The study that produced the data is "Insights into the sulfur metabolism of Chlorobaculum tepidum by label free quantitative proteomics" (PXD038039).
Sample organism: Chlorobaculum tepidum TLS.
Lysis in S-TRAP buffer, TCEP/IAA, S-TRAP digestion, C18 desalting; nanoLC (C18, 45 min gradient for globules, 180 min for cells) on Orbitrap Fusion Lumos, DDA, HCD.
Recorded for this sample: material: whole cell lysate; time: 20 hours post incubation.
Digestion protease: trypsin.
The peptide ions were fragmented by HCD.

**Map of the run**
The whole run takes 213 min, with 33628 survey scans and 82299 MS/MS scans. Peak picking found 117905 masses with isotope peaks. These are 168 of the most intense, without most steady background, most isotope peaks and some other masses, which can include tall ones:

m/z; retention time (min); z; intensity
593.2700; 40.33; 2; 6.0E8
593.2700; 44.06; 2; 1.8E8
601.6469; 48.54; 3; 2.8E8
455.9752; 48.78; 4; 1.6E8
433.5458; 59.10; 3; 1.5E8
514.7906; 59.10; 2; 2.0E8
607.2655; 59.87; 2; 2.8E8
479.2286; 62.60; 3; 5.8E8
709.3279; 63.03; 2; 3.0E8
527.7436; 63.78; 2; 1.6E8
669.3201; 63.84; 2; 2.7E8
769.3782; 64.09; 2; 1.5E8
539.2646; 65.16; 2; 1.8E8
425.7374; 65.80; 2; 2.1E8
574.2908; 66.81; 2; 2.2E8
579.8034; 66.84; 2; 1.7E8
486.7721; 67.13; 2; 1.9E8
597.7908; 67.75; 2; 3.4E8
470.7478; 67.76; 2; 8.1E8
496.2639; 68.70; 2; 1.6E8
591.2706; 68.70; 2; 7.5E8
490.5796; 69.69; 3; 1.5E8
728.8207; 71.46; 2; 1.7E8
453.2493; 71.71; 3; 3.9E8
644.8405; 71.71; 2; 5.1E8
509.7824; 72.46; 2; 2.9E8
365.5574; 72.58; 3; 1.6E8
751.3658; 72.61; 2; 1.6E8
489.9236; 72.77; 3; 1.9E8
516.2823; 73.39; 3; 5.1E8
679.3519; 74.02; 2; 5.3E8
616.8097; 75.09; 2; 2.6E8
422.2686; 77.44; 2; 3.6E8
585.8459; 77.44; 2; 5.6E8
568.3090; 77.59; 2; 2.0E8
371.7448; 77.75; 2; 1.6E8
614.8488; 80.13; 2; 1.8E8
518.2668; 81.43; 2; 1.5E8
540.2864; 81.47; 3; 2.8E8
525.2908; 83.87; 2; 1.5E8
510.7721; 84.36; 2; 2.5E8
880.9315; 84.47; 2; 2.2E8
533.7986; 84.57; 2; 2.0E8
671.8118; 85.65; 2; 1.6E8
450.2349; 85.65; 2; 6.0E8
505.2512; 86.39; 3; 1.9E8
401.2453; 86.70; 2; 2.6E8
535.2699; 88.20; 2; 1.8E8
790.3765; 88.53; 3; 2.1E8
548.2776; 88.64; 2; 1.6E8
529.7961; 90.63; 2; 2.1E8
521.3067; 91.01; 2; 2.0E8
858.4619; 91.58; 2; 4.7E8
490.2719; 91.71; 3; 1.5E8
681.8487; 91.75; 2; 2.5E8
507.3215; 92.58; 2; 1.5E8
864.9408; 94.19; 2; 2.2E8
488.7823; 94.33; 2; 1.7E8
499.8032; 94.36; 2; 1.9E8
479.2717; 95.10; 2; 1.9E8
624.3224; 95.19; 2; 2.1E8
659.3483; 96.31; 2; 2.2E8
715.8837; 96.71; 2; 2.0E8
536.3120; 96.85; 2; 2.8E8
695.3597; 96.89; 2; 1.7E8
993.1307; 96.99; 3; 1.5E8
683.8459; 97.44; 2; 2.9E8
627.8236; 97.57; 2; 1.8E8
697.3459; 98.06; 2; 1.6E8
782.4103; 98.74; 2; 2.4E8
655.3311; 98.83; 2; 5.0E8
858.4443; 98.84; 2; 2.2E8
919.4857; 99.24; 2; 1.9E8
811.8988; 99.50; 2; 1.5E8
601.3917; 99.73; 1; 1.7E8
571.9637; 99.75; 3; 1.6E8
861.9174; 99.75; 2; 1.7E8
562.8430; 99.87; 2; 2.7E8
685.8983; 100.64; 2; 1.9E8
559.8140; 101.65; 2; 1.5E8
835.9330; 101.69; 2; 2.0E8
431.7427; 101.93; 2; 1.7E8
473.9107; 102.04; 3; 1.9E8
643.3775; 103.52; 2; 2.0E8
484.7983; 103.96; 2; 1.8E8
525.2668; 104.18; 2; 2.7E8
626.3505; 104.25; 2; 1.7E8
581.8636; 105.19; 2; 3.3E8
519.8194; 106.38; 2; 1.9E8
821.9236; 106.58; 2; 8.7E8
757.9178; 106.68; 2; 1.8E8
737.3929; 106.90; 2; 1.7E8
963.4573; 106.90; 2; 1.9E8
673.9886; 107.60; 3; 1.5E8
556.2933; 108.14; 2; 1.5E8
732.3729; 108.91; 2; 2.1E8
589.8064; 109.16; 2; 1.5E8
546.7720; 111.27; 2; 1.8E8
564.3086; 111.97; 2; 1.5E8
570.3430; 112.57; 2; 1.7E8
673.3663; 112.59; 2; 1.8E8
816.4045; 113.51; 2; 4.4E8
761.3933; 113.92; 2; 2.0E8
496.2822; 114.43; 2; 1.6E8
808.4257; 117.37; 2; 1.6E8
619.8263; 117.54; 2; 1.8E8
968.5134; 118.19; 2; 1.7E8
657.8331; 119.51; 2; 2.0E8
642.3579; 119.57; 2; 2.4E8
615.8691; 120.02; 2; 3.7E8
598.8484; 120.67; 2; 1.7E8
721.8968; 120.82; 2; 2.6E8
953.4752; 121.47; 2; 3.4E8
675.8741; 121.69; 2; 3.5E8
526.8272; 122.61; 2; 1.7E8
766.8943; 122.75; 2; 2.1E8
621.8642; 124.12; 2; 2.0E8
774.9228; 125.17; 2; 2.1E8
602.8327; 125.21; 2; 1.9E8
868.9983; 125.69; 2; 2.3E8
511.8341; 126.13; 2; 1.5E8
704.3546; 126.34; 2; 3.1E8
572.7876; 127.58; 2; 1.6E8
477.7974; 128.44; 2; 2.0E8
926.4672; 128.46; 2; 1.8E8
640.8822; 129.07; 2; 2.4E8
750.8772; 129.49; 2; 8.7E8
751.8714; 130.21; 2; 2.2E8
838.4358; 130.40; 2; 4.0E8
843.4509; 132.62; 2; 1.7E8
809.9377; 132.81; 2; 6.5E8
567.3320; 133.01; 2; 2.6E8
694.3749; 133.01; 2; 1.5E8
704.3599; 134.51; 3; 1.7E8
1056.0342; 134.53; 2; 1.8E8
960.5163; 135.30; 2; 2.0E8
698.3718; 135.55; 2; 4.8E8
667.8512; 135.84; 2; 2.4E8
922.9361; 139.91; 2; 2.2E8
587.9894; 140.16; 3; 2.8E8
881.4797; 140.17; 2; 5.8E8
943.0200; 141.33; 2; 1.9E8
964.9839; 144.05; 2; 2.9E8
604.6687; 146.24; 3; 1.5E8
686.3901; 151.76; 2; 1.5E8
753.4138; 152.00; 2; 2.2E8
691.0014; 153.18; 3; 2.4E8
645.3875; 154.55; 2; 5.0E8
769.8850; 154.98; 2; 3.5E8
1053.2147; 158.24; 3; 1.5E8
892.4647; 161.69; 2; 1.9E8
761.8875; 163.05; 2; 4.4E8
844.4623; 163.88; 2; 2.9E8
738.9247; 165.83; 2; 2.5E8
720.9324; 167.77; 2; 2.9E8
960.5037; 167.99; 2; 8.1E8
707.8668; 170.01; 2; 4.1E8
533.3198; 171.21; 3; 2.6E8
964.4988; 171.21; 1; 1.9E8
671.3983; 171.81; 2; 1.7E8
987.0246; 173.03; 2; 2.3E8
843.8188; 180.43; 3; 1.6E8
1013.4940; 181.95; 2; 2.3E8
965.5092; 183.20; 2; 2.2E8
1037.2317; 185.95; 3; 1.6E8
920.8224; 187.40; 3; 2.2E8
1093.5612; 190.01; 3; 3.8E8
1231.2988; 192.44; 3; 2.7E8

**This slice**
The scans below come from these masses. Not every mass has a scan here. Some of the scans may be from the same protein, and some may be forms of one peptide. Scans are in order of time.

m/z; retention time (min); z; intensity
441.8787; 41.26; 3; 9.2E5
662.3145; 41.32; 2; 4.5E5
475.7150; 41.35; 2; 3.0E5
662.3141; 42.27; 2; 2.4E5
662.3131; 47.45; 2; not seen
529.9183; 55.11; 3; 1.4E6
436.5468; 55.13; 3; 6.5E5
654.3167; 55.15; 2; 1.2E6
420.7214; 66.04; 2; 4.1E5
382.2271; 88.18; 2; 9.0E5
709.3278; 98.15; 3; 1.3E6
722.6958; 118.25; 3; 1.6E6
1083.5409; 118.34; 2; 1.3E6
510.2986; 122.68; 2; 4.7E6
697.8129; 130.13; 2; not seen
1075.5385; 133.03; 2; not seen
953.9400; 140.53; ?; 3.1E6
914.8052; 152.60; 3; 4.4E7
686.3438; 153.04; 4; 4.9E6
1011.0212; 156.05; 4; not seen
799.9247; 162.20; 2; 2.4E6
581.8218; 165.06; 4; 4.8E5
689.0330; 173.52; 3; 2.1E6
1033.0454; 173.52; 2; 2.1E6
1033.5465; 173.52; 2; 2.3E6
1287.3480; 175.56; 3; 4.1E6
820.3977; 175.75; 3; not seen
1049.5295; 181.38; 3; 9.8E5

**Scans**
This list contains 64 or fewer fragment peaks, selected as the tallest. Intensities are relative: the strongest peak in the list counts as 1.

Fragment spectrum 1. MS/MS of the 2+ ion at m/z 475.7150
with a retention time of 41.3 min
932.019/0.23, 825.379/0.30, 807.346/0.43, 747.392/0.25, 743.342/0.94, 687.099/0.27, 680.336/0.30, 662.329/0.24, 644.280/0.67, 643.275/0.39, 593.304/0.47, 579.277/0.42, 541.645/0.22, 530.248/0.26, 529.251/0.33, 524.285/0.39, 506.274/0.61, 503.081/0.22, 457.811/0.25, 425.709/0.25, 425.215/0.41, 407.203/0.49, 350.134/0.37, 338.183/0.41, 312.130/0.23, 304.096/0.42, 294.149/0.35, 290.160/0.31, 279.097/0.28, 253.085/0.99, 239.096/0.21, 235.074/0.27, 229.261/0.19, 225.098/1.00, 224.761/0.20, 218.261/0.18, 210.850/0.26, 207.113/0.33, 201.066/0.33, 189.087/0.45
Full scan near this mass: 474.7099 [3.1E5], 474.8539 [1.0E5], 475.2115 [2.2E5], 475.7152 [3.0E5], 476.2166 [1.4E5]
Interpreted peaks: y2 +SM[Oxidation] (253.085), b2 +HS (225.098), b3 +L (338.183), b4 +S (425.215), b5 +V (524.285), y2-CH4SO (189.087), y2-H2O (235.074), b4-H2O (407.203), b5-H2O (506.274), b6-H2O (593.304), b7-H2O (680.336)
Call: HSLSVSSSM[Oxidation] (prob. 99%)
Source protein: Large ribosomal subunit protein bL34 (rpmH, Q8KGG5)

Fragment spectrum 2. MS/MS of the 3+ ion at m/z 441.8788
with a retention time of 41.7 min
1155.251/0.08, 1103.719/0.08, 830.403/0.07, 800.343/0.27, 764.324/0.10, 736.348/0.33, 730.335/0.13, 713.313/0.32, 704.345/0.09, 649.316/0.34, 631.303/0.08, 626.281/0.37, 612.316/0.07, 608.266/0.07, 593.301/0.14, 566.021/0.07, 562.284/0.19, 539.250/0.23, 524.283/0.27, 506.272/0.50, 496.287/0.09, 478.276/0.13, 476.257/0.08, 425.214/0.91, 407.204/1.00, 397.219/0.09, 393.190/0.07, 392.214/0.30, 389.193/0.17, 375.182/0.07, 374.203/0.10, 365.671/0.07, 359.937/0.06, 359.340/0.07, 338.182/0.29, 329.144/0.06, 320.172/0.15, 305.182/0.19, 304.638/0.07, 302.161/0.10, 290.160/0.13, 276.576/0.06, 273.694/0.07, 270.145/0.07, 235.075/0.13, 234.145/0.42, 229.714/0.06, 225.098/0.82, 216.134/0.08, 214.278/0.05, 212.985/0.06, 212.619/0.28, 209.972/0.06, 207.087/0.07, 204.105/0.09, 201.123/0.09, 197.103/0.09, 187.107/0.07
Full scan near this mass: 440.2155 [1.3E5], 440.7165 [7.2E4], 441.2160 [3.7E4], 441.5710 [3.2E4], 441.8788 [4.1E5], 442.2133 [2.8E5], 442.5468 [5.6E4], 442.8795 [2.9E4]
Compared with scan 1, this peptide measures about 373.20 Da heavier. Shared peaks include scan 1's b2, b3, b4 and b5. Shifted by that mass: that scan's y2 to 626.281 (y6 here).
Interpreted peaks: y2 +SK (234.145), y3 +A (305.182), y4 +S (392.214), y5 +M[Oxidation] (539.250), y6 +S (626.281), y7 +S (713.313), y8 +S (800.343), b2 +HS (225.098), b3 +L (338.182), b4 +S (425.214), b5 +V (524.283), b8^2+ +SSS (393.190), y2-H2O (216.134), y4-H2O (374.203), y6-CH4SO (562.284), y6-H2O (608.266), y6-H2O^2+ (304.638), y7-CH4SO (649.316), y8-CH4SO (736.348), b2-H2O (207.087), b3-H2O (320.172), b4-H2O (407.204), b4-H2O^2+ (204.105), b5-H2O (506.272), b6-H2O (593.301), a2 (197.103), a4 (397.219), a5 (496.287), int. SV (187.107), int. SL (201.123), int. SM[Oxidation] (235.075)
Call: HSLSVSSSM[Oxidation]SASK (prob. 99%)
Source protein: Large ribosomal subunit protein bL34 (rpmH, Q8KGG5)

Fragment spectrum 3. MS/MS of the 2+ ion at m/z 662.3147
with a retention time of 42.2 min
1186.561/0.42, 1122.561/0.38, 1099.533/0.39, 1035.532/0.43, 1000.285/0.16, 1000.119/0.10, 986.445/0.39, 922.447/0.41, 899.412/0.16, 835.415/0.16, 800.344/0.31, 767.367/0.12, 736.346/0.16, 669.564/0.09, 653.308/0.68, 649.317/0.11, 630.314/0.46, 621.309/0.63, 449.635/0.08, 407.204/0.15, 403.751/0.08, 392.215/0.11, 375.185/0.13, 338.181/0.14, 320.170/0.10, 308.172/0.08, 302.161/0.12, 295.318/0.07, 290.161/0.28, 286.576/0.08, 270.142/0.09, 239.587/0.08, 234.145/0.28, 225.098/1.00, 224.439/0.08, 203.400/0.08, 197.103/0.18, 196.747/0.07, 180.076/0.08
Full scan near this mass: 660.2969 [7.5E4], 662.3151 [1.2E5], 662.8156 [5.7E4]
Same neutral mass as scan 2, at another charge. The peaks in common include that scan's b2, b3, y2, y4 and y8.
Interpreted peaks: y2 +SK (234.145), y4 +SA (392.215), y8 (800.344), y9 +V (899.412), y10 +S (986.445), y11 +L (1099.533), y12 +S (1186.561), b2 +HS (225.098), b3 +L (338.181), y4-NH3 (375.185), y7-CH4SO (649.317), y8-CH4SO (736.346), y9-CH4SO (835.415), y10-CH4SO (922.447), y11-CH4SO (1035.532), y12-CH4SO (1122.561), b3-H2O (320.170), b4-H2O (407.204), b8-H2O (767.367), a2 (197.103), p-CH4SO^2+ (630.314), p-H2O^2+ (653.308)
Call: HSLSVSSSM[Oxidation]SASK (prob. 99%)
Source protein: Large ribosomal subunit protein bL34 (rpmH, Q8KGG5)

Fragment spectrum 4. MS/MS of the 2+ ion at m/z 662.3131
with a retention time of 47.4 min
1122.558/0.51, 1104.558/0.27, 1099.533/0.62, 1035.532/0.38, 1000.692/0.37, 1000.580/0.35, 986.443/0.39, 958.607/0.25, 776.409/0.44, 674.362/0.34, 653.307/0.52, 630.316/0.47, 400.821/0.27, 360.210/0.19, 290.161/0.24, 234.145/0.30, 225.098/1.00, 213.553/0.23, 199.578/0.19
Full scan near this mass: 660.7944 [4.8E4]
The same precursor as scan 3, but 5 min later. The peaks in common include that scan's b2, y2, y10 and y11.
Interpreted peaks: y2 +SK (234.145), y10 (986.443), y11 +L (1099.533), b2 +HS (225.098), y11-CH4SO (1035.532), y12-CH4SO (1122.558), p-CH4SO^2+ (630.316), p-H2O^2+ (653.307)
Call: HSLSVSSSM[Oxidation]SASK (prob. 90%)
Source protein: Large ribosomal subunit protein bL34 (rpmH, Q8KGG5)

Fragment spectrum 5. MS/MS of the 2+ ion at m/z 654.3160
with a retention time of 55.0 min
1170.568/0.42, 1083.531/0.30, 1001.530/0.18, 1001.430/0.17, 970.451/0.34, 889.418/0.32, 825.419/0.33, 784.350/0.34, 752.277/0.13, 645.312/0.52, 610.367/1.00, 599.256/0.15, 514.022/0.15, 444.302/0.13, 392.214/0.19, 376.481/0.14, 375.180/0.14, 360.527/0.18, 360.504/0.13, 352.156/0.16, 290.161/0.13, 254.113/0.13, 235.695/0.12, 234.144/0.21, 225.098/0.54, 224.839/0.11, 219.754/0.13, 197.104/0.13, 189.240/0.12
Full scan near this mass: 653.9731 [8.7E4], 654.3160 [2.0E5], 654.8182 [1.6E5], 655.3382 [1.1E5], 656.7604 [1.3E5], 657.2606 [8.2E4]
Relative to scan 4, this peptide measures about 15.99 Da lighter. Shared peaks include scan 4's b2 and y2. Shifted by that mass: that scan's y10 to 970.451, y11 to 1083.531.
Interpreted peaks: y2 +SK (234.144), y4 +SA (392.214), y8 (784.350), y10 +SV (970.451), y11 +L (1083.531), y12 +S (1170.568), b2 +HS (225.098), a2 (197.104), p-H2O^2+ (645.312)
Call: HSLSVSSSMSASK (prob. 99%)
Source protein: Large ribosomal subunit protein bL34 (rpmH, Q8KGG5)

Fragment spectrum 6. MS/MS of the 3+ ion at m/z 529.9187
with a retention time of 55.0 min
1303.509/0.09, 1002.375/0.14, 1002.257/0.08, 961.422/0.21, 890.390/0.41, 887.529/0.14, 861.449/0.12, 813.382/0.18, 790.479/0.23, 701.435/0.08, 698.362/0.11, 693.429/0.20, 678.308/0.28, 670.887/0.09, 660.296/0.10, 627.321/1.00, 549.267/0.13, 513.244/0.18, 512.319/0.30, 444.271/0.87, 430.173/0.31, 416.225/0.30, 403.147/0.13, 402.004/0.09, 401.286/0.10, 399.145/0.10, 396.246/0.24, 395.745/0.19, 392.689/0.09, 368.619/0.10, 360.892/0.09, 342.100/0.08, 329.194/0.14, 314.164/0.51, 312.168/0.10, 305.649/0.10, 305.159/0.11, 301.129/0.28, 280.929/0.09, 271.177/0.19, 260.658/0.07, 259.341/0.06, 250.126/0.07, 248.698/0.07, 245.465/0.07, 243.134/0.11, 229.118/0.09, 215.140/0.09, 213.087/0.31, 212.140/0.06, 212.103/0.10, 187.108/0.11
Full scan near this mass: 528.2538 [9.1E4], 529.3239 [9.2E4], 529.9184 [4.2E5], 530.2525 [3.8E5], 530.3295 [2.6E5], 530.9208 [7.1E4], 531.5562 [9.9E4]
Interpreted peaks: y3 +PGR (329.194), y4 +S (416.225), y6 +PN (627.321), y6^2+ (314.164), y7 +A (698.362), y8 +D (813.382), b5 (549.267), b6 +E (678.308), b8 +PD (890.390), b9 +A (961.422), y3-NH3 (312.168), y5-NH3 (513.244), y6-H2O^2+ (305.159), y6-NH3^2+ (305.649), b6-H2O (660.296), int. PN (212.103), int. PD (213.087), int. SADE (403.147)
Call: KFSADEPDAPNSPGR (prob. 99%)
Source protein: Uncharacterized protein (CT1413, Q8KCK2)

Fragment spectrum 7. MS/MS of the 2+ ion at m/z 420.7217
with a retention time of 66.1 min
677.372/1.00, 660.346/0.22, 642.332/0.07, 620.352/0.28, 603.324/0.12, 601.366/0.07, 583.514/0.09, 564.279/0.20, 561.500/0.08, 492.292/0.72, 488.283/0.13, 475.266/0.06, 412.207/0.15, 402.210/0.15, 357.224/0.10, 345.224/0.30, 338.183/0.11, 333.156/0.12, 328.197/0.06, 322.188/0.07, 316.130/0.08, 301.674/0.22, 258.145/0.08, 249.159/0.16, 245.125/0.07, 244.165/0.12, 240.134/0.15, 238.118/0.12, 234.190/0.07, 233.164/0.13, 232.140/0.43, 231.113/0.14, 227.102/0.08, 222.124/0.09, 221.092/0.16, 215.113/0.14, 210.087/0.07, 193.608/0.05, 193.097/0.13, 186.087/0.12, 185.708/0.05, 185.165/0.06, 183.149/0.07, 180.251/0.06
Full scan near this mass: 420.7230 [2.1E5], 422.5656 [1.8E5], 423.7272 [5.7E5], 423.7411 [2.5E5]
Interpreted peaks: y2 +GR (232.140), y3 +I (345.224), y4 +F (492.292), y5 +Q (620.352), y6 +G (677.372), b2 +YG (221.092), y2-NH3 (215.113), y3-NH3 (328.197), y4-NH3 (475.266), y5-NH3 (603.324), y6-NH3 (660.346), a2 (193.097), p-NH3^2+ (412.207), int. GQ (186.087), int. GQF (333.156)
Call: YGQFIGR (prob. 99%)
Source protein: Membrane protein, putative (CT2257, Q8KAA9)

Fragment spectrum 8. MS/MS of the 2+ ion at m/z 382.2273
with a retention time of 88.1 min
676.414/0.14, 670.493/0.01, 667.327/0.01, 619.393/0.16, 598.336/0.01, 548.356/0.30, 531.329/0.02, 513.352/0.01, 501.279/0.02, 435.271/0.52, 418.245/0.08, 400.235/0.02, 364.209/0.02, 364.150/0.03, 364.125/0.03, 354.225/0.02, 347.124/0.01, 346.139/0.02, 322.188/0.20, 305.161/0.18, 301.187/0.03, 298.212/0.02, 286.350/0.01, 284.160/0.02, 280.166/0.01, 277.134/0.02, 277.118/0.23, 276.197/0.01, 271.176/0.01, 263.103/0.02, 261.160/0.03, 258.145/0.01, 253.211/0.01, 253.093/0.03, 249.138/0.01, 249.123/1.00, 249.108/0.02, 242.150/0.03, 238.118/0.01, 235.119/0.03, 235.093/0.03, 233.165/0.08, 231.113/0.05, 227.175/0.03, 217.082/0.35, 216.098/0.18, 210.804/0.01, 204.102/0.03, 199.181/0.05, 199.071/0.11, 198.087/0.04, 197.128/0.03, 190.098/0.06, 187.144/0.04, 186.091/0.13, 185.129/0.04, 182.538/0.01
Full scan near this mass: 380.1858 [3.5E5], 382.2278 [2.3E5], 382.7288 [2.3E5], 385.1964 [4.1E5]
Interpreted peaks: y2 +FR (322.188), y3 +L (435.271), y4 +I (548.356), y5 +A (619.393), y6 +G (676.414), b3 +SGA (216.098), y2-NH3 (305.161), y3-NH3 (418.245), y4-NH3 (531.329), b3-H2O (198.087), int. GAI (242.150), int. AIL (298.212)
Call: SGAILFR (prob. 99%)
Source protein: ABC transporter, ATP-binding protein (CT1092, Q8KDF8)

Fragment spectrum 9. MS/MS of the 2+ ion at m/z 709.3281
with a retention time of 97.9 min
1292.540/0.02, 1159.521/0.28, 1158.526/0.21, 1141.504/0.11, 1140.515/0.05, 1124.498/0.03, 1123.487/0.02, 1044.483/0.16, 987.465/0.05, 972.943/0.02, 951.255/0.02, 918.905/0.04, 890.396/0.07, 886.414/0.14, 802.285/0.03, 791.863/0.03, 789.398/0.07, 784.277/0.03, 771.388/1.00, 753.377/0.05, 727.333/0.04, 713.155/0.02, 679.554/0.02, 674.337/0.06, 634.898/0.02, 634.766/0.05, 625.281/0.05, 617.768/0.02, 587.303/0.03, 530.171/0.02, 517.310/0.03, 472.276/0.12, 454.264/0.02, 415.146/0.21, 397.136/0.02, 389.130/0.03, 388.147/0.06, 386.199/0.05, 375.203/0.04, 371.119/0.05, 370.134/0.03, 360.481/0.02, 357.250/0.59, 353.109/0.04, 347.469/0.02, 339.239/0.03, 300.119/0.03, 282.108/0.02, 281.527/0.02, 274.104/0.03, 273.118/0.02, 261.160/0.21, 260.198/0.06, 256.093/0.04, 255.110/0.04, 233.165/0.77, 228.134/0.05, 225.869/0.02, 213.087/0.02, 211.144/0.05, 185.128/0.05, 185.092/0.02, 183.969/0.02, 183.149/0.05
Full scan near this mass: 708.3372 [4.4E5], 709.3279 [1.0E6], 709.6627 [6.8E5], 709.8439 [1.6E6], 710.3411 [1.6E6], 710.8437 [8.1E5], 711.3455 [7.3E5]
Interpreted peaks: nothing assigned
Call: unknown
Part of the spectrum fits: FLNGTDPSDDPLK (2+), giving y2 (260.198), b2 (261.160), y3 (357.250), b3 (375.203), y4 (472.276), y5 (587.303), y6 (674.337), y7 (771.388), y8 (886.414), y9 (987.465), y10 (1044.483), y11 (1158.526)

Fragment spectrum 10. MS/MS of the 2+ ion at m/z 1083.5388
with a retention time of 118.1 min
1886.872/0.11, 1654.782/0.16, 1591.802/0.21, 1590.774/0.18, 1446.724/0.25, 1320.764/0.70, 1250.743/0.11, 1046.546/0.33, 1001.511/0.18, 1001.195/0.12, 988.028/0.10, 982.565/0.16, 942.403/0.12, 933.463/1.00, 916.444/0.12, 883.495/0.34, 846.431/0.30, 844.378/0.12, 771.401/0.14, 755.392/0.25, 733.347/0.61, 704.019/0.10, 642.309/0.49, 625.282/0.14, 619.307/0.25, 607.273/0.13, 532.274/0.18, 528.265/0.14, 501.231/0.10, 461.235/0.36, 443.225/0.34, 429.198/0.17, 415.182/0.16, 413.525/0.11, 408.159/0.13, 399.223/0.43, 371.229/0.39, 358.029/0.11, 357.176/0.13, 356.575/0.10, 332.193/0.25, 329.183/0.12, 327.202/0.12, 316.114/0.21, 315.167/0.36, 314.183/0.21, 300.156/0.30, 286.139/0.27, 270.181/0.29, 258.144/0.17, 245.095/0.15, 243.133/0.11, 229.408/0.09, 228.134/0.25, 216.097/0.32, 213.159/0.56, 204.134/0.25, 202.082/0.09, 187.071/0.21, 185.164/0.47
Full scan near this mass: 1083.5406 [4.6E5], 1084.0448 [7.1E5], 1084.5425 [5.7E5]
Interpreted peaks: y2 +GK (204.134), y3 +Q (332.193), y4 +E (461.235), y5 +A (532.274), y6 +S (619.307), y7 +N (733.347), y8 +I (846.431), y9 +S (933.463), y10 +L (1046.546), y16 (1654.782), b2 +LV (213.159), b3 +G (270.181), b4 +E (399.223), y3-H2O (314.183), y3-NH3 (315.167), y4-H2O (443.225), y9-NH3 (916.444), y14-CH4SO (1446.724), y16-CH4SO (1590.774), a2 (185.164), a4 (371.229), int. GE (187.071), int. NS (202.082), int. IN (228.134), int. EI (243.133), int. PM[Oxidation] (245.095), int. IGS (258.144), int. VGE (286.139), int. GEI (300.156), int. GEIG (357.176), int. PM[Oxidation]Y (408.159)
Call: LVGEIGSGPM[Oxidation]YLSINSAEQGK (prob. 99%)
Source protein: Acyloxyacyl hydrolase (CT2270, Q8KA97)

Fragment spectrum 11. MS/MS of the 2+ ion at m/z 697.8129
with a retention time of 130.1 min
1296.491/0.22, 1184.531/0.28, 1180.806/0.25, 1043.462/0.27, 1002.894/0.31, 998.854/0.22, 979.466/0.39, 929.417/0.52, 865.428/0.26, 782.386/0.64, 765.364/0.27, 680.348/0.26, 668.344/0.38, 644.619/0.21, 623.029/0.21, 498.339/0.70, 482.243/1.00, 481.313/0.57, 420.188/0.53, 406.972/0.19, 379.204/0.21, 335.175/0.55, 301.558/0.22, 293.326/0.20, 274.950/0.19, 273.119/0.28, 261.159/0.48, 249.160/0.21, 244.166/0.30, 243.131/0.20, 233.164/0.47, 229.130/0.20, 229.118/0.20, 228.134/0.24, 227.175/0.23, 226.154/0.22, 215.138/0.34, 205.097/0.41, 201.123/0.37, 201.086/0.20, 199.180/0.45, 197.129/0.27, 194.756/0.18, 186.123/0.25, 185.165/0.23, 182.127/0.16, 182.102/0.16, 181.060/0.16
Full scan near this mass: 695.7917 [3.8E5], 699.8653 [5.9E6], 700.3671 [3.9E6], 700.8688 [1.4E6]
Interpreted peaks: y3 +GMK (335.175), y4 +F (482.243), y6 +SV (668.344), y7 +N (782.386), y8 +M[Oxidation] (929.417), y9 +N (1043.462), b2 +FG (205.097), y7-NH3 (765.364), y8-CH4SO (865.428), y9-CH4SO (979.466)
Call: FGFNM[Oxidation]NSVFGMK (prob. 99%)
Source protein: Acyloxyacyl hydrolase (CT2270, Q8KA97)

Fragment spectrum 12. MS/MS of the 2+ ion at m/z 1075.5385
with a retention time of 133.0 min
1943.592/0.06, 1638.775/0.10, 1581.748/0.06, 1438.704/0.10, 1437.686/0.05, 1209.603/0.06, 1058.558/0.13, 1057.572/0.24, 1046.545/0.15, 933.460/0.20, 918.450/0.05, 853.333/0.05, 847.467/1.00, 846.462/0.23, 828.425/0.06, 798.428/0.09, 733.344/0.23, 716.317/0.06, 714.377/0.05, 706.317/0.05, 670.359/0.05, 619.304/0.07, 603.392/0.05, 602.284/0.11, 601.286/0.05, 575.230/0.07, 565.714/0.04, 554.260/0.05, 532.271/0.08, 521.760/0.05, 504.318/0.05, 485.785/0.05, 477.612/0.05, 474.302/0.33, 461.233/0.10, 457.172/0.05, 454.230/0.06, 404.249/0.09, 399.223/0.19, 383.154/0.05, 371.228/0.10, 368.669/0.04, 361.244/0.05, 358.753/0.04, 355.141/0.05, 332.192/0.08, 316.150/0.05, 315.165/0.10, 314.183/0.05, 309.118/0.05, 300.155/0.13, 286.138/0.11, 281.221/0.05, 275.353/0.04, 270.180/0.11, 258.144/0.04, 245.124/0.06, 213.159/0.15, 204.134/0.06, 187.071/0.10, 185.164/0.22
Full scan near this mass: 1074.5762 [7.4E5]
Against scan 10, this peptide measures about 16.00 Da lighter. The peaks in common include that scan's y2, y3, y4, y5, y6, y7, y9 and y10. Shifted by that mass: that scan's y16 to 1638.775.
Interpreted peaks: y2 +GK (204.134), y3 +Q (332.192), y4 +E (461.233), y5 +A (532.271), y6 +S (619.304), y7 +N (733.344), y9 +SI (933.460), y10 +L (1046.545), y11 +Y (1209.603), y13 +PM (1437.686), y15 +SG (1581.748), y16 +G (1638.775), b2 +LV (213.159), b3 +G (270.180), b4 +E (399.223), y3-H2O (314.183), y3-NH3 (315.165), y6-H2O (601.286), y7-NH3 (716.317), y8-H2O (828.425), a2 (185.164), a4 (371.228), int. IGS (258.144), int. VGE (286.138), int. GEI (300.155)
Call: LVGEIGSGPMYLSINSAEQGK (prob. 99%)
Source protein: Acyloxyacyl hydrolase (CT2270, Q8KA97)

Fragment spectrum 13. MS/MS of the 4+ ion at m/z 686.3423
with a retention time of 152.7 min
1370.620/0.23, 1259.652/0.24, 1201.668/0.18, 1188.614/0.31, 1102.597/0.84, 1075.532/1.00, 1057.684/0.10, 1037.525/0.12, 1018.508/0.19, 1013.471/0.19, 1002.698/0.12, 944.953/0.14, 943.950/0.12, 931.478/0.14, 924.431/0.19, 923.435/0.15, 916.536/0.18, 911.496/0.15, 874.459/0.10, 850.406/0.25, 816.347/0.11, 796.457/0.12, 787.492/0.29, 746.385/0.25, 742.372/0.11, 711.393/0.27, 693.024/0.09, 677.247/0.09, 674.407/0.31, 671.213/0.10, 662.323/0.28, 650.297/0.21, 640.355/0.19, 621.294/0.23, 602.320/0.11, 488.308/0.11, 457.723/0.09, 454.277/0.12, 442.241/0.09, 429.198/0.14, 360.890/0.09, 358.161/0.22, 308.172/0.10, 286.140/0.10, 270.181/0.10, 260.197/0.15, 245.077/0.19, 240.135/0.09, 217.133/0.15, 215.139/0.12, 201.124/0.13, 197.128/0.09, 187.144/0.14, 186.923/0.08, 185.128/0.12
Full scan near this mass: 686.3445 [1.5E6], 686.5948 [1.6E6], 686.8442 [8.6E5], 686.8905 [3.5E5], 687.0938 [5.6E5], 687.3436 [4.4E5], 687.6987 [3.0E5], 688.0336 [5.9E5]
Interpreted peaks: y2 +LK (260.197), y4 +GH (454.277), y5 +W (640.355), y6 +A (711.393), y7 +Y (874.459), y8 +G (931.478), y9 +S (1018.508), y10 +G (1075.532), y11 +I (1188.614), y12 +A (1259.652), b9 (850.406), b10 +Y (1013.471), b12^2+ +LD (621.294), b13 +E (1370.620), int. GHL (308.172), int. LDE (358.161), int. DEIA (429.198)
Call: APTATHDGVYLDEIAIGSGYAWGHLK (prob. 99%)
Source protein: Acyloxyacyl hydrolase (CT2270, Q8KA97)

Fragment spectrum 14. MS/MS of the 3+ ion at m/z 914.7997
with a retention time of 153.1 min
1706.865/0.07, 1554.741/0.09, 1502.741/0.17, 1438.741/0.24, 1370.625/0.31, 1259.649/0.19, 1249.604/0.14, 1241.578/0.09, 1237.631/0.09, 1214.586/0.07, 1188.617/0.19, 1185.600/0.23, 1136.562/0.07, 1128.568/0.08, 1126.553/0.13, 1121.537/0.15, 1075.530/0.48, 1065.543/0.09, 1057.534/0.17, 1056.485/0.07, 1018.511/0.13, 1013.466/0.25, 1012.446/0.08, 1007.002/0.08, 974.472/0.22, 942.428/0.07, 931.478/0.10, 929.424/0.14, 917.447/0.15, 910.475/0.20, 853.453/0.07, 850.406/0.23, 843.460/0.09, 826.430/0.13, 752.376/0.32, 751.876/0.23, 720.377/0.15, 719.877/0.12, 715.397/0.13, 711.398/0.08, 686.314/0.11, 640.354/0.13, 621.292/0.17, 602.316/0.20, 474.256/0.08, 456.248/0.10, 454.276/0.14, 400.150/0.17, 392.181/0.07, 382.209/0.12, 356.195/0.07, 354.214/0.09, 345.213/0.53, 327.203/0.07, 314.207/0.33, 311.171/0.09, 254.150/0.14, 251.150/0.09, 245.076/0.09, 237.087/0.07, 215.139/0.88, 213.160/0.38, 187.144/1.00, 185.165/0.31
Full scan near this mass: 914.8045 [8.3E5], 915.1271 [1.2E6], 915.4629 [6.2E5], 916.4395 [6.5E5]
The same neutral mass as scan 13, at another charge and at about the same time. Shared peaks include that scan's y4, y5, y6, y8, y9, y10, y11 and y12.
Interpreted peaks: y4 (454.276), y5 +W (640.354), y6 +A (711.398), y8 +GY (931.478), y9 +S (1018.511), y10 +G (1075.530), y11 +I (1188.617), y12 +A (1259.649), b9 (850.406), b10 +Y (1013.466), b11 +L (1126.553), b12 +D (1241.578), b12^2+ (621.292), b13 +E (1370.625), b15 +IA (1554.741), int. YLD (392.181)
Call: APTATHDGVYLDEIAIGSGYAWGHLK (prob. 90%)
Source protein: Acyloxyacyl hydrolase (CT2270, Q8KA97)

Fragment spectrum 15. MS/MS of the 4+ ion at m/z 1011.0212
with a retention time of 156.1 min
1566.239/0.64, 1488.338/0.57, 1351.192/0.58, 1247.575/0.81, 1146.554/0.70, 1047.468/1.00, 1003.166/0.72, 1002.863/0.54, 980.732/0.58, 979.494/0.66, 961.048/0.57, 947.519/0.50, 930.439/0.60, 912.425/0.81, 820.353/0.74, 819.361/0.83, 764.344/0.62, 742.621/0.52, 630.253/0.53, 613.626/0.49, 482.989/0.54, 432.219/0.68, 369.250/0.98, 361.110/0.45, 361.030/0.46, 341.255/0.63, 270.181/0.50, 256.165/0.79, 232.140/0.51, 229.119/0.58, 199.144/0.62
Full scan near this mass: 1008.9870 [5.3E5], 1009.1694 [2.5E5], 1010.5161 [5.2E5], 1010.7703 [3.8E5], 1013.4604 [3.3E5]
Interpreted peaks: nothing assigned
Call: no reliable match

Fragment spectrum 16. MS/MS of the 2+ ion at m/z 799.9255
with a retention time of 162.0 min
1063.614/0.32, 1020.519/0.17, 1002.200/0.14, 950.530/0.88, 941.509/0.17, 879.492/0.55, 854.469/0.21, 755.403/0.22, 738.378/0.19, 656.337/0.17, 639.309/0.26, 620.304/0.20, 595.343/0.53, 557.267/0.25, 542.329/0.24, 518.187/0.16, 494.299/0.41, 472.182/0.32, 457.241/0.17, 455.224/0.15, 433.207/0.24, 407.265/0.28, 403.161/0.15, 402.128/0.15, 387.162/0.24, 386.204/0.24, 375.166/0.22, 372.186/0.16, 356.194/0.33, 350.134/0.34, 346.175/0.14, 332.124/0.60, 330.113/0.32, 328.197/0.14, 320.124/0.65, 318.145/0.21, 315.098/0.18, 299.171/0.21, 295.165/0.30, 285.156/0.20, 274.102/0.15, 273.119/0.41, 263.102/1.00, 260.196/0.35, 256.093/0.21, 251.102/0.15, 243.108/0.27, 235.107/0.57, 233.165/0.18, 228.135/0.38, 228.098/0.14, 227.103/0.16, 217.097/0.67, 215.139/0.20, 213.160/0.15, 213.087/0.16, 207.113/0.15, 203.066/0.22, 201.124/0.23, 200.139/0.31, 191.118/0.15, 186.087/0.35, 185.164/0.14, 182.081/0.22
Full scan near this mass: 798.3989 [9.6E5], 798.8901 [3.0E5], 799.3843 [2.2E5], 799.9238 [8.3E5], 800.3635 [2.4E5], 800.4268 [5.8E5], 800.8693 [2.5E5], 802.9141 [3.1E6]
Interpreted peaks: y1 +Y (182.081), y2 +L (295.165), b3 +GIN (285.156), b4 +S (372.186), b6 +NA (557.267), b7 +V (656.337), b8 +V (755.403), b9 +V (854.469), b10 +S (941.509), b7-NH3 (639.309), b8-NH3 (738.378)
Call: GINSNAVVVSYSLLY (prob. 90%)
Source protein: Acyloxyacyl hydrolase (CT2270, Q8KA97)

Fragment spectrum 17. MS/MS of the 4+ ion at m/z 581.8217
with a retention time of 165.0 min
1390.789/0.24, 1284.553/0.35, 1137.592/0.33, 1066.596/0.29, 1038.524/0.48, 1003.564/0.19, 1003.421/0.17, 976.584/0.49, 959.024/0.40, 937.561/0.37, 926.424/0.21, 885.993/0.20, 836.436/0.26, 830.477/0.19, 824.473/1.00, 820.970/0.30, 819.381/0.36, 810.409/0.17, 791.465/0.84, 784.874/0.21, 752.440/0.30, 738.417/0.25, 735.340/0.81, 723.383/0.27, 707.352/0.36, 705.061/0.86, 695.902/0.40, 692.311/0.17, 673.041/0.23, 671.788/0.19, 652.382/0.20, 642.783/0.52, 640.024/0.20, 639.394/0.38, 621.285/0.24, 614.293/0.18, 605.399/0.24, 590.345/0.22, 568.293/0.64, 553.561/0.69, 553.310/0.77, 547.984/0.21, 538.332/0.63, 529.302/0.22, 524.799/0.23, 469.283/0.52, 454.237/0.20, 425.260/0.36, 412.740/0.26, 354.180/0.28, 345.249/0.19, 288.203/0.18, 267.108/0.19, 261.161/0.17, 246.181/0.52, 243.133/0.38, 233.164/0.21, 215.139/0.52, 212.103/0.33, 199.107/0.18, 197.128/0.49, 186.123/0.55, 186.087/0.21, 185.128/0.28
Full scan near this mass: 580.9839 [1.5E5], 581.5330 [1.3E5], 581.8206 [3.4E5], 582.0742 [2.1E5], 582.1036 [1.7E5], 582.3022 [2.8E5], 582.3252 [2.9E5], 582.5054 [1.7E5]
Interpreted peaks: y2 +VK (246.181), y3 +V (345.249), y5 +FL (605.399), y7 +GE (791.465), y9 +GK (976.584), y10^2+ +V (538.332), y12^2+ +LD (652.382), y13 +S (1390.789), y13^2+ (695.902), y14^2+ +L (752.440), y15^2+ +H (820.970), y17^2+ +FE (959.024), y19^3+ +PV (705.061), y20^4+ +P (553.310), b3 +GGP (212.103), int. PPVFEH (707.352), int. PVFEHL (723.383), y20^4+ isotope (553.561)
Call: GGPPVFEHLSLDVGKGEFLVVK (prob. 99%)
Source protein: ABC transporter, ATP-binding protein (CT1092, Q8KDF8)

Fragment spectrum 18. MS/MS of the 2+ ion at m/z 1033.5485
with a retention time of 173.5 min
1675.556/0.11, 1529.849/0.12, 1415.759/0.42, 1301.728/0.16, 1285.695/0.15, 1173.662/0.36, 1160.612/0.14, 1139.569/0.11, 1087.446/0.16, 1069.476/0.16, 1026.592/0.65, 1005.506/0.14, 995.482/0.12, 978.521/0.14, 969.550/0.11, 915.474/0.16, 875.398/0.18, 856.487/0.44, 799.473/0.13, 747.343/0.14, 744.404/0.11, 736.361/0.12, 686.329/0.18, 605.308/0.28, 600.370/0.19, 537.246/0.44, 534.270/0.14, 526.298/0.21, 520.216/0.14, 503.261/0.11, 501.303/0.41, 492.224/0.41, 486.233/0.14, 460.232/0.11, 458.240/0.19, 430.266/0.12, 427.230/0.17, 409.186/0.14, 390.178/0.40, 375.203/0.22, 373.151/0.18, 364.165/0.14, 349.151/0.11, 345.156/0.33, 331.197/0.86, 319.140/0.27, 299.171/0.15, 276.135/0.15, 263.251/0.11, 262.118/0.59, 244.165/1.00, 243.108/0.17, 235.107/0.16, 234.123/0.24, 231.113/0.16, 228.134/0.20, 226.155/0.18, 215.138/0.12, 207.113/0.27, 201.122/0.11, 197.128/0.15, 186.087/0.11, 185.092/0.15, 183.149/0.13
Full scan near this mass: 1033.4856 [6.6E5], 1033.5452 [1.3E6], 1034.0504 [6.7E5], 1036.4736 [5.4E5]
Interpreted peaks: y2 +PK (244.165), y3 +S (331.197), y4 +V (430.266), y5 +A (501.303), y6 +V (600.370), y8 +AQ (799.473), y9 +G (856.487), y11 +GL (1026.592), y12 +F (1173.662), y13 +Q (1301.728), y14 +N (1415.759), b3 +AGF (276.135), b4 +N (390.178), b5 +F (537.246), y2-H2O (226.155), b4-NH3 (373.151), b5-NH3 (520.216), b7-NH3 (747.343), b8-NH3 (875.398), int. SP (185.092), int. LN (228.134), int. FN-CO (234.123), int. NQ (243.108), int. FN (262.118), int. AQV (299.171), int. GFN (319.140), int. NFL (375.203), int. FNF (409.186), int. FLNQ (503.261)
Call: AGFNFLNQFGLGAQVAVSPK with an M+1 precursor (prob. 99%)
Source protein: Acyloxyacyl hydrolase (CT2270, Q8KA97)

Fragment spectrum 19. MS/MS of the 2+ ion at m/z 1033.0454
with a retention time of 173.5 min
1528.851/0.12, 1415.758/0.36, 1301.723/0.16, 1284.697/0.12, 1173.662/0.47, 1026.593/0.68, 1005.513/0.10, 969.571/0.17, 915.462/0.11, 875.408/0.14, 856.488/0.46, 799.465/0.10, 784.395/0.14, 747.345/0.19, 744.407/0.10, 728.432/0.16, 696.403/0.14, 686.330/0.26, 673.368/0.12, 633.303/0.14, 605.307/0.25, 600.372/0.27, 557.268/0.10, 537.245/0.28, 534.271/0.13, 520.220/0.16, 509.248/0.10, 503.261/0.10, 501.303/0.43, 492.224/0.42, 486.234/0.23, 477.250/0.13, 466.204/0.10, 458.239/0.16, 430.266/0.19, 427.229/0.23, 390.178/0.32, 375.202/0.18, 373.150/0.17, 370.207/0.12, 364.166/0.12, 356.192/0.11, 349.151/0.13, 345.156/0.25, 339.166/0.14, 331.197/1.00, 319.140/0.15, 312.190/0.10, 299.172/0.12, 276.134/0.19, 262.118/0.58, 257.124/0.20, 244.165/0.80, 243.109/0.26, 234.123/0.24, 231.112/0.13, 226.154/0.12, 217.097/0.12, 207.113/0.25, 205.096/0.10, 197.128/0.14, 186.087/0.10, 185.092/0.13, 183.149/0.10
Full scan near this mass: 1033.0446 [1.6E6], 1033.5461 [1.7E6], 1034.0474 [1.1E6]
Interpreted peaks: y2 +PK (244.165), y3 +S (331.197), y4 +V (430.266), y5 +A (501.303), y6 +V (600.372), y7 +Q (728.432), y8 +A (799.465), y9 +G (856.488), y10 +L (969.571), y11 +G (1026.593), y12 +F (1173.662), y13 +Q (1301.723), y14 +N (1415.758), y15 +L (1528.851), b3 +AGF (276.134), b4 +N (390.178), b5 +F (537.245), y2-H2O (226.154), y13-NH3 (1284.697), b4-NH3 (373.150), b5-NH3 (520.220), b6-NH3 (633.303), b7-NH3 (747.345), b8-NH3 (875.408), a5 (509.248), int. SP (185.092), int. GF (205.096), int. FN-CO (234.123), int. NQ (243.109), int. GAQ (257.124), int. FN (262.118), int. AQV (299.172), int. GFN (319.140), int. LNQ (356.192), int. LGAQ (370.207), int. NFL (375.202), int. FLNQ (503.261)
Call: AGFNFLNQFGLGAQVAVSPK (prob. 99%)
Source protein: Acyloxyacyl hydrolase (CT2270, Q8KA97)

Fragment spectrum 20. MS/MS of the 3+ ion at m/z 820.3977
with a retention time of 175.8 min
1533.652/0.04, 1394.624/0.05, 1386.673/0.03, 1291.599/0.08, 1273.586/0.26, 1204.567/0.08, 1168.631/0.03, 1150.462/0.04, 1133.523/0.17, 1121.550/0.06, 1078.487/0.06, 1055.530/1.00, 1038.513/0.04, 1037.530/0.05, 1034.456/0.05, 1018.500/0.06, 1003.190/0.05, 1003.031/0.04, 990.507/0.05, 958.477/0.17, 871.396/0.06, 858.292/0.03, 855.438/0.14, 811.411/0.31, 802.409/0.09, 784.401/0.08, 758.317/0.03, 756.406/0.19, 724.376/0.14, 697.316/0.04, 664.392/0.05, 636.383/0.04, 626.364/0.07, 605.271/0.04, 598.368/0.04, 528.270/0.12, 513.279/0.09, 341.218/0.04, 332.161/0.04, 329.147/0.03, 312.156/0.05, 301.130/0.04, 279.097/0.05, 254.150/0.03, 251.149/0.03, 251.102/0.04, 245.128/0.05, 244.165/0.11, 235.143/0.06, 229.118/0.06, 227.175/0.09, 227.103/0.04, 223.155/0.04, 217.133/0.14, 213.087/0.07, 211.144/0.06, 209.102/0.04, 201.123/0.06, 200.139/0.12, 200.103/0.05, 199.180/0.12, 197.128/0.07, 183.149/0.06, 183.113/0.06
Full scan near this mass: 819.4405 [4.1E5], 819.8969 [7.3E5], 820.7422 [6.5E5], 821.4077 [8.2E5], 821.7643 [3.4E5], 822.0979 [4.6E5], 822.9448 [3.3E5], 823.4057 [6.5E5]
Interpreted peaks: y5 (724.376), y6 +S (811.411), y7 +F (958.477), y8 +P (1055.530), y8^2+ (528.270), y9 +L (1168.631), b4 (513.279), b5 +L (626.364), b7 +ND (855.438), b8 +Y (1018.500), b9 +D (1133.523), b10 +A (1204.567), b11 +S (1291.599), y8-H2O (1037.530), y8-NH3 (1038.513), b2-H2O (245.128), b11-H2O (1273.586), b12-H2O (1386.673), a2 (235.143), a5 (598.368), a8 (990.507), int. SL-H2O (183.113), int. LP-CO (183.149), int. SL (201.123), int. LP (211.144), int. LH-CO (223.155), int. DY-CO (251.102), int. LH (251.149), int. DY (279.097), int. PFS (332.161), int. PFSSW (605.271)
Call: VYLHLNDYDASLPFSSWIYR (prob. 90%)
Source protein: RNA polymerase sigma-70 factor, ECF subfamily (CT0502, Q8KF30)

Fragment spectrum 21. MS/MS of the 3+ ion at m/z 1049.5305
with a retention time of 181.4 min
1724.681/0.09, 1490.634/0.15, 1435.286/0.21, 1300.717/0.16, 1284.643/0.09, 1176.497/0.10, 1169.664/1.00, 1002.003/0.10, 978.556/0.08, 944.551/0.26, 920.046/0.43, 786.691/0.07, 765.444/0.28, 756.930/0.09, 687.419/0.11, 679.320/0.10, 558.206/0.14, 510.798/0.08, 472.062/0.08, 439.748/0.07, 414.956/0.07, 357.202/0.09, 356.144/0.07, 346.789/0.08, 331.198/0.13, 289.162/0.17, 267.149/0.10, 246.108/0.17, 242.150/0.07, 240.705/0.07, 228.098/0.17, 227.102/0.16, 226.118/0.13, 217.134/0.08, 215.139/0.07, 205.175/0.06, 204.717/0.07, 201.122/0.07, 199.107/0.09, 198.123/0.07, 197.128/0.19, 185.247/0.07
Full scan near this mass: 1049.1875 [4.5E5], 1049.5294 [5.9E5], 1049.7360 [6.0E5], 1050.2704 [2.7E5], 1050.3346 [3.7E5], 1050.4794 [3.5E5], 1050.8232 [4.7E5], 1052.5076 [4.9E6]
Interpreted peaks: y2 +NR (289.162), y6 (687.419), y9 +GTV (944.551), y11 +PQ (1169.664), y12 +M (1300.717), b12 (1490.634), a2 (267.149)
Call: FFEDKSYEEISDILQMPQGTVATLINR with an M+2 precursor (prob. 60%); another sequence or form (prob. 40%)
Source protein: RNA polymerase sigma-70 factor, ECF subfamily (CT0502, Q8KF30), if the peptide is right

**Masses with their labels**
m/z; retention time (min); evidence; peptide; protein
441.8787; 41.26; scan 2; HSLSVSSSM[Oxidation]SASK; rpmH
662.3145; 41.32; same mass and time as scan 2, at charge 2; HSLSVSSSM[Oxidation]SASK; rpmH
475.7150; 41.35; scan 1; HSLSVSSSM[Oxidation]; rpmH
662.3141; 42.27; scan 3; HSLSVSSSM[Oxidation]SASK; rpmH
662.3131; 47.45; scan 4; HSLSVSSSM[Oxidation]SASK; rpmH
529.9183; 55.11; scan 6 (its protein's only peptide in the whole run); KFSADEPDAPNSPGR; Uncharacterized protein (Q8KCK2) (rests on one peptide)
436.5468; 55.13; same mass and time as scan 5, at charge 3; HSLSVSSSMSASK; rpmH
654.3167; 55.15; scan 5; HSLSVSSSMSASK; rpmH
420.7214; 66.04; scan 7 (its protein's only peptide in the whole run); YGQFIGR; Membrane protein, putative (Q8KAA9) (rests on one peptide)
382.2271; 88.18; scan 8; SGAILFR; ABC transporter, ATP-binding protein (Q8KDF8)
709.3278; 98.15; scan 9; unknown; -
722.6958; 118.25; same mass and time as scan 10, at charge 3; LVGEIGSGPM[Oxidation]YLSINSAEQGK; Acyloxyacyl hydrolase (Q8KA97)
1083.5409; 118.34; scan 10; LVGEIGSGPM[Oxidation]YLSINSAEQGK; Acyloxyacyl hydrolase (Q8KA97)
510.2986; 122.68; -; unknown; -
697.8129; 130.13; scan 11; FGFNM[Oxidation]NSVFGMK; Acyloxyacyl hydrolase (Q8KA97)
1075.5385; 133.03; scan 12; LVGEIGSGPMYLSINSAEQGK; Acyloxyacyl hydrolase (Q8KA97)
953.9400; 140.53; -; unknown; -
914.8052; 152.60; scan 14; APTATHDGVYLDEIAIGSGYAWGHLK; Acyloxyacyl hydrolase (Q8KA97)
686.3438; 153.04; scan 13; APTATHDGVYLDEIAIGSGYAWGHLK; Acyloxyacyl hydrolase (Q8KA97)
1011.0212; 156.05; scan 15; unknown; -
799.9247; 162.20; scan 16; GINSNAVVVSYSLLY; Acyloxyacyl hydrolase (Q8KA97)
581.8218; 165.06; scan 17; GGPPVFEHLSLDVGKGEFLVVK; ABC transporter, ATP-binding protein (Q8KDF8)
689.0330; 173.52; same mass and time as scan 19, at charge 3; AGFNFLNQFGLGAQVAVSPK; Acyloxyacyl hydrolase (Q8KA97)
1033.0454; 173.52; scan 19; AGFNFLNQFGLGAQVAVSPK; Acyloxyacyl hydrolase (Q8KA97)
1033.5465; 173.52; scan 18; AGFNFLNQFGLGAQVAVSPK with an M+1 precursor; Acyloxyacyl hydrolase (Q8KA97)
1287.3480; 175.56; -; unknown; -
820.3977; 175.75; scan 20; VYLHLNDYDASLPFSSWIYR; RNA polymerase sigma-70 factor, ECF subfamily (Q8KF30)
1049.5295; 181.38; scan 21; FFEDKSYEEISDILQMPQGTVATLINR with an M+2 precursor (uncertain); RNA polymerase sigma-70 factor, ECF subfamily (Q8KF30), if the peptide is right

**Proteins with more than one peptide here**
- Scans 1, 2, 3, 4 and 5: 2 peptides of Large ribosomal subunit protein bL34 (rpmH, Q8KGG5). These scans cover residues 40-52 of its 53 residues.
- Scans 8 and 17: 2 peptides of ABC transporter, ATP-binding protein (CT1092, Q8KDF8). These scans cover residues 17-38 and 60-66 of its 222 residues.
- Scans 10, 11, 12, 13, 14, 16, 18 and 19: 5 peptides of Acyloxyacyl hydrolase (CT2270, Q8KA97). These scans cover residues 26-51, 66-77, 121-161 and 184-198 of its 198 residues.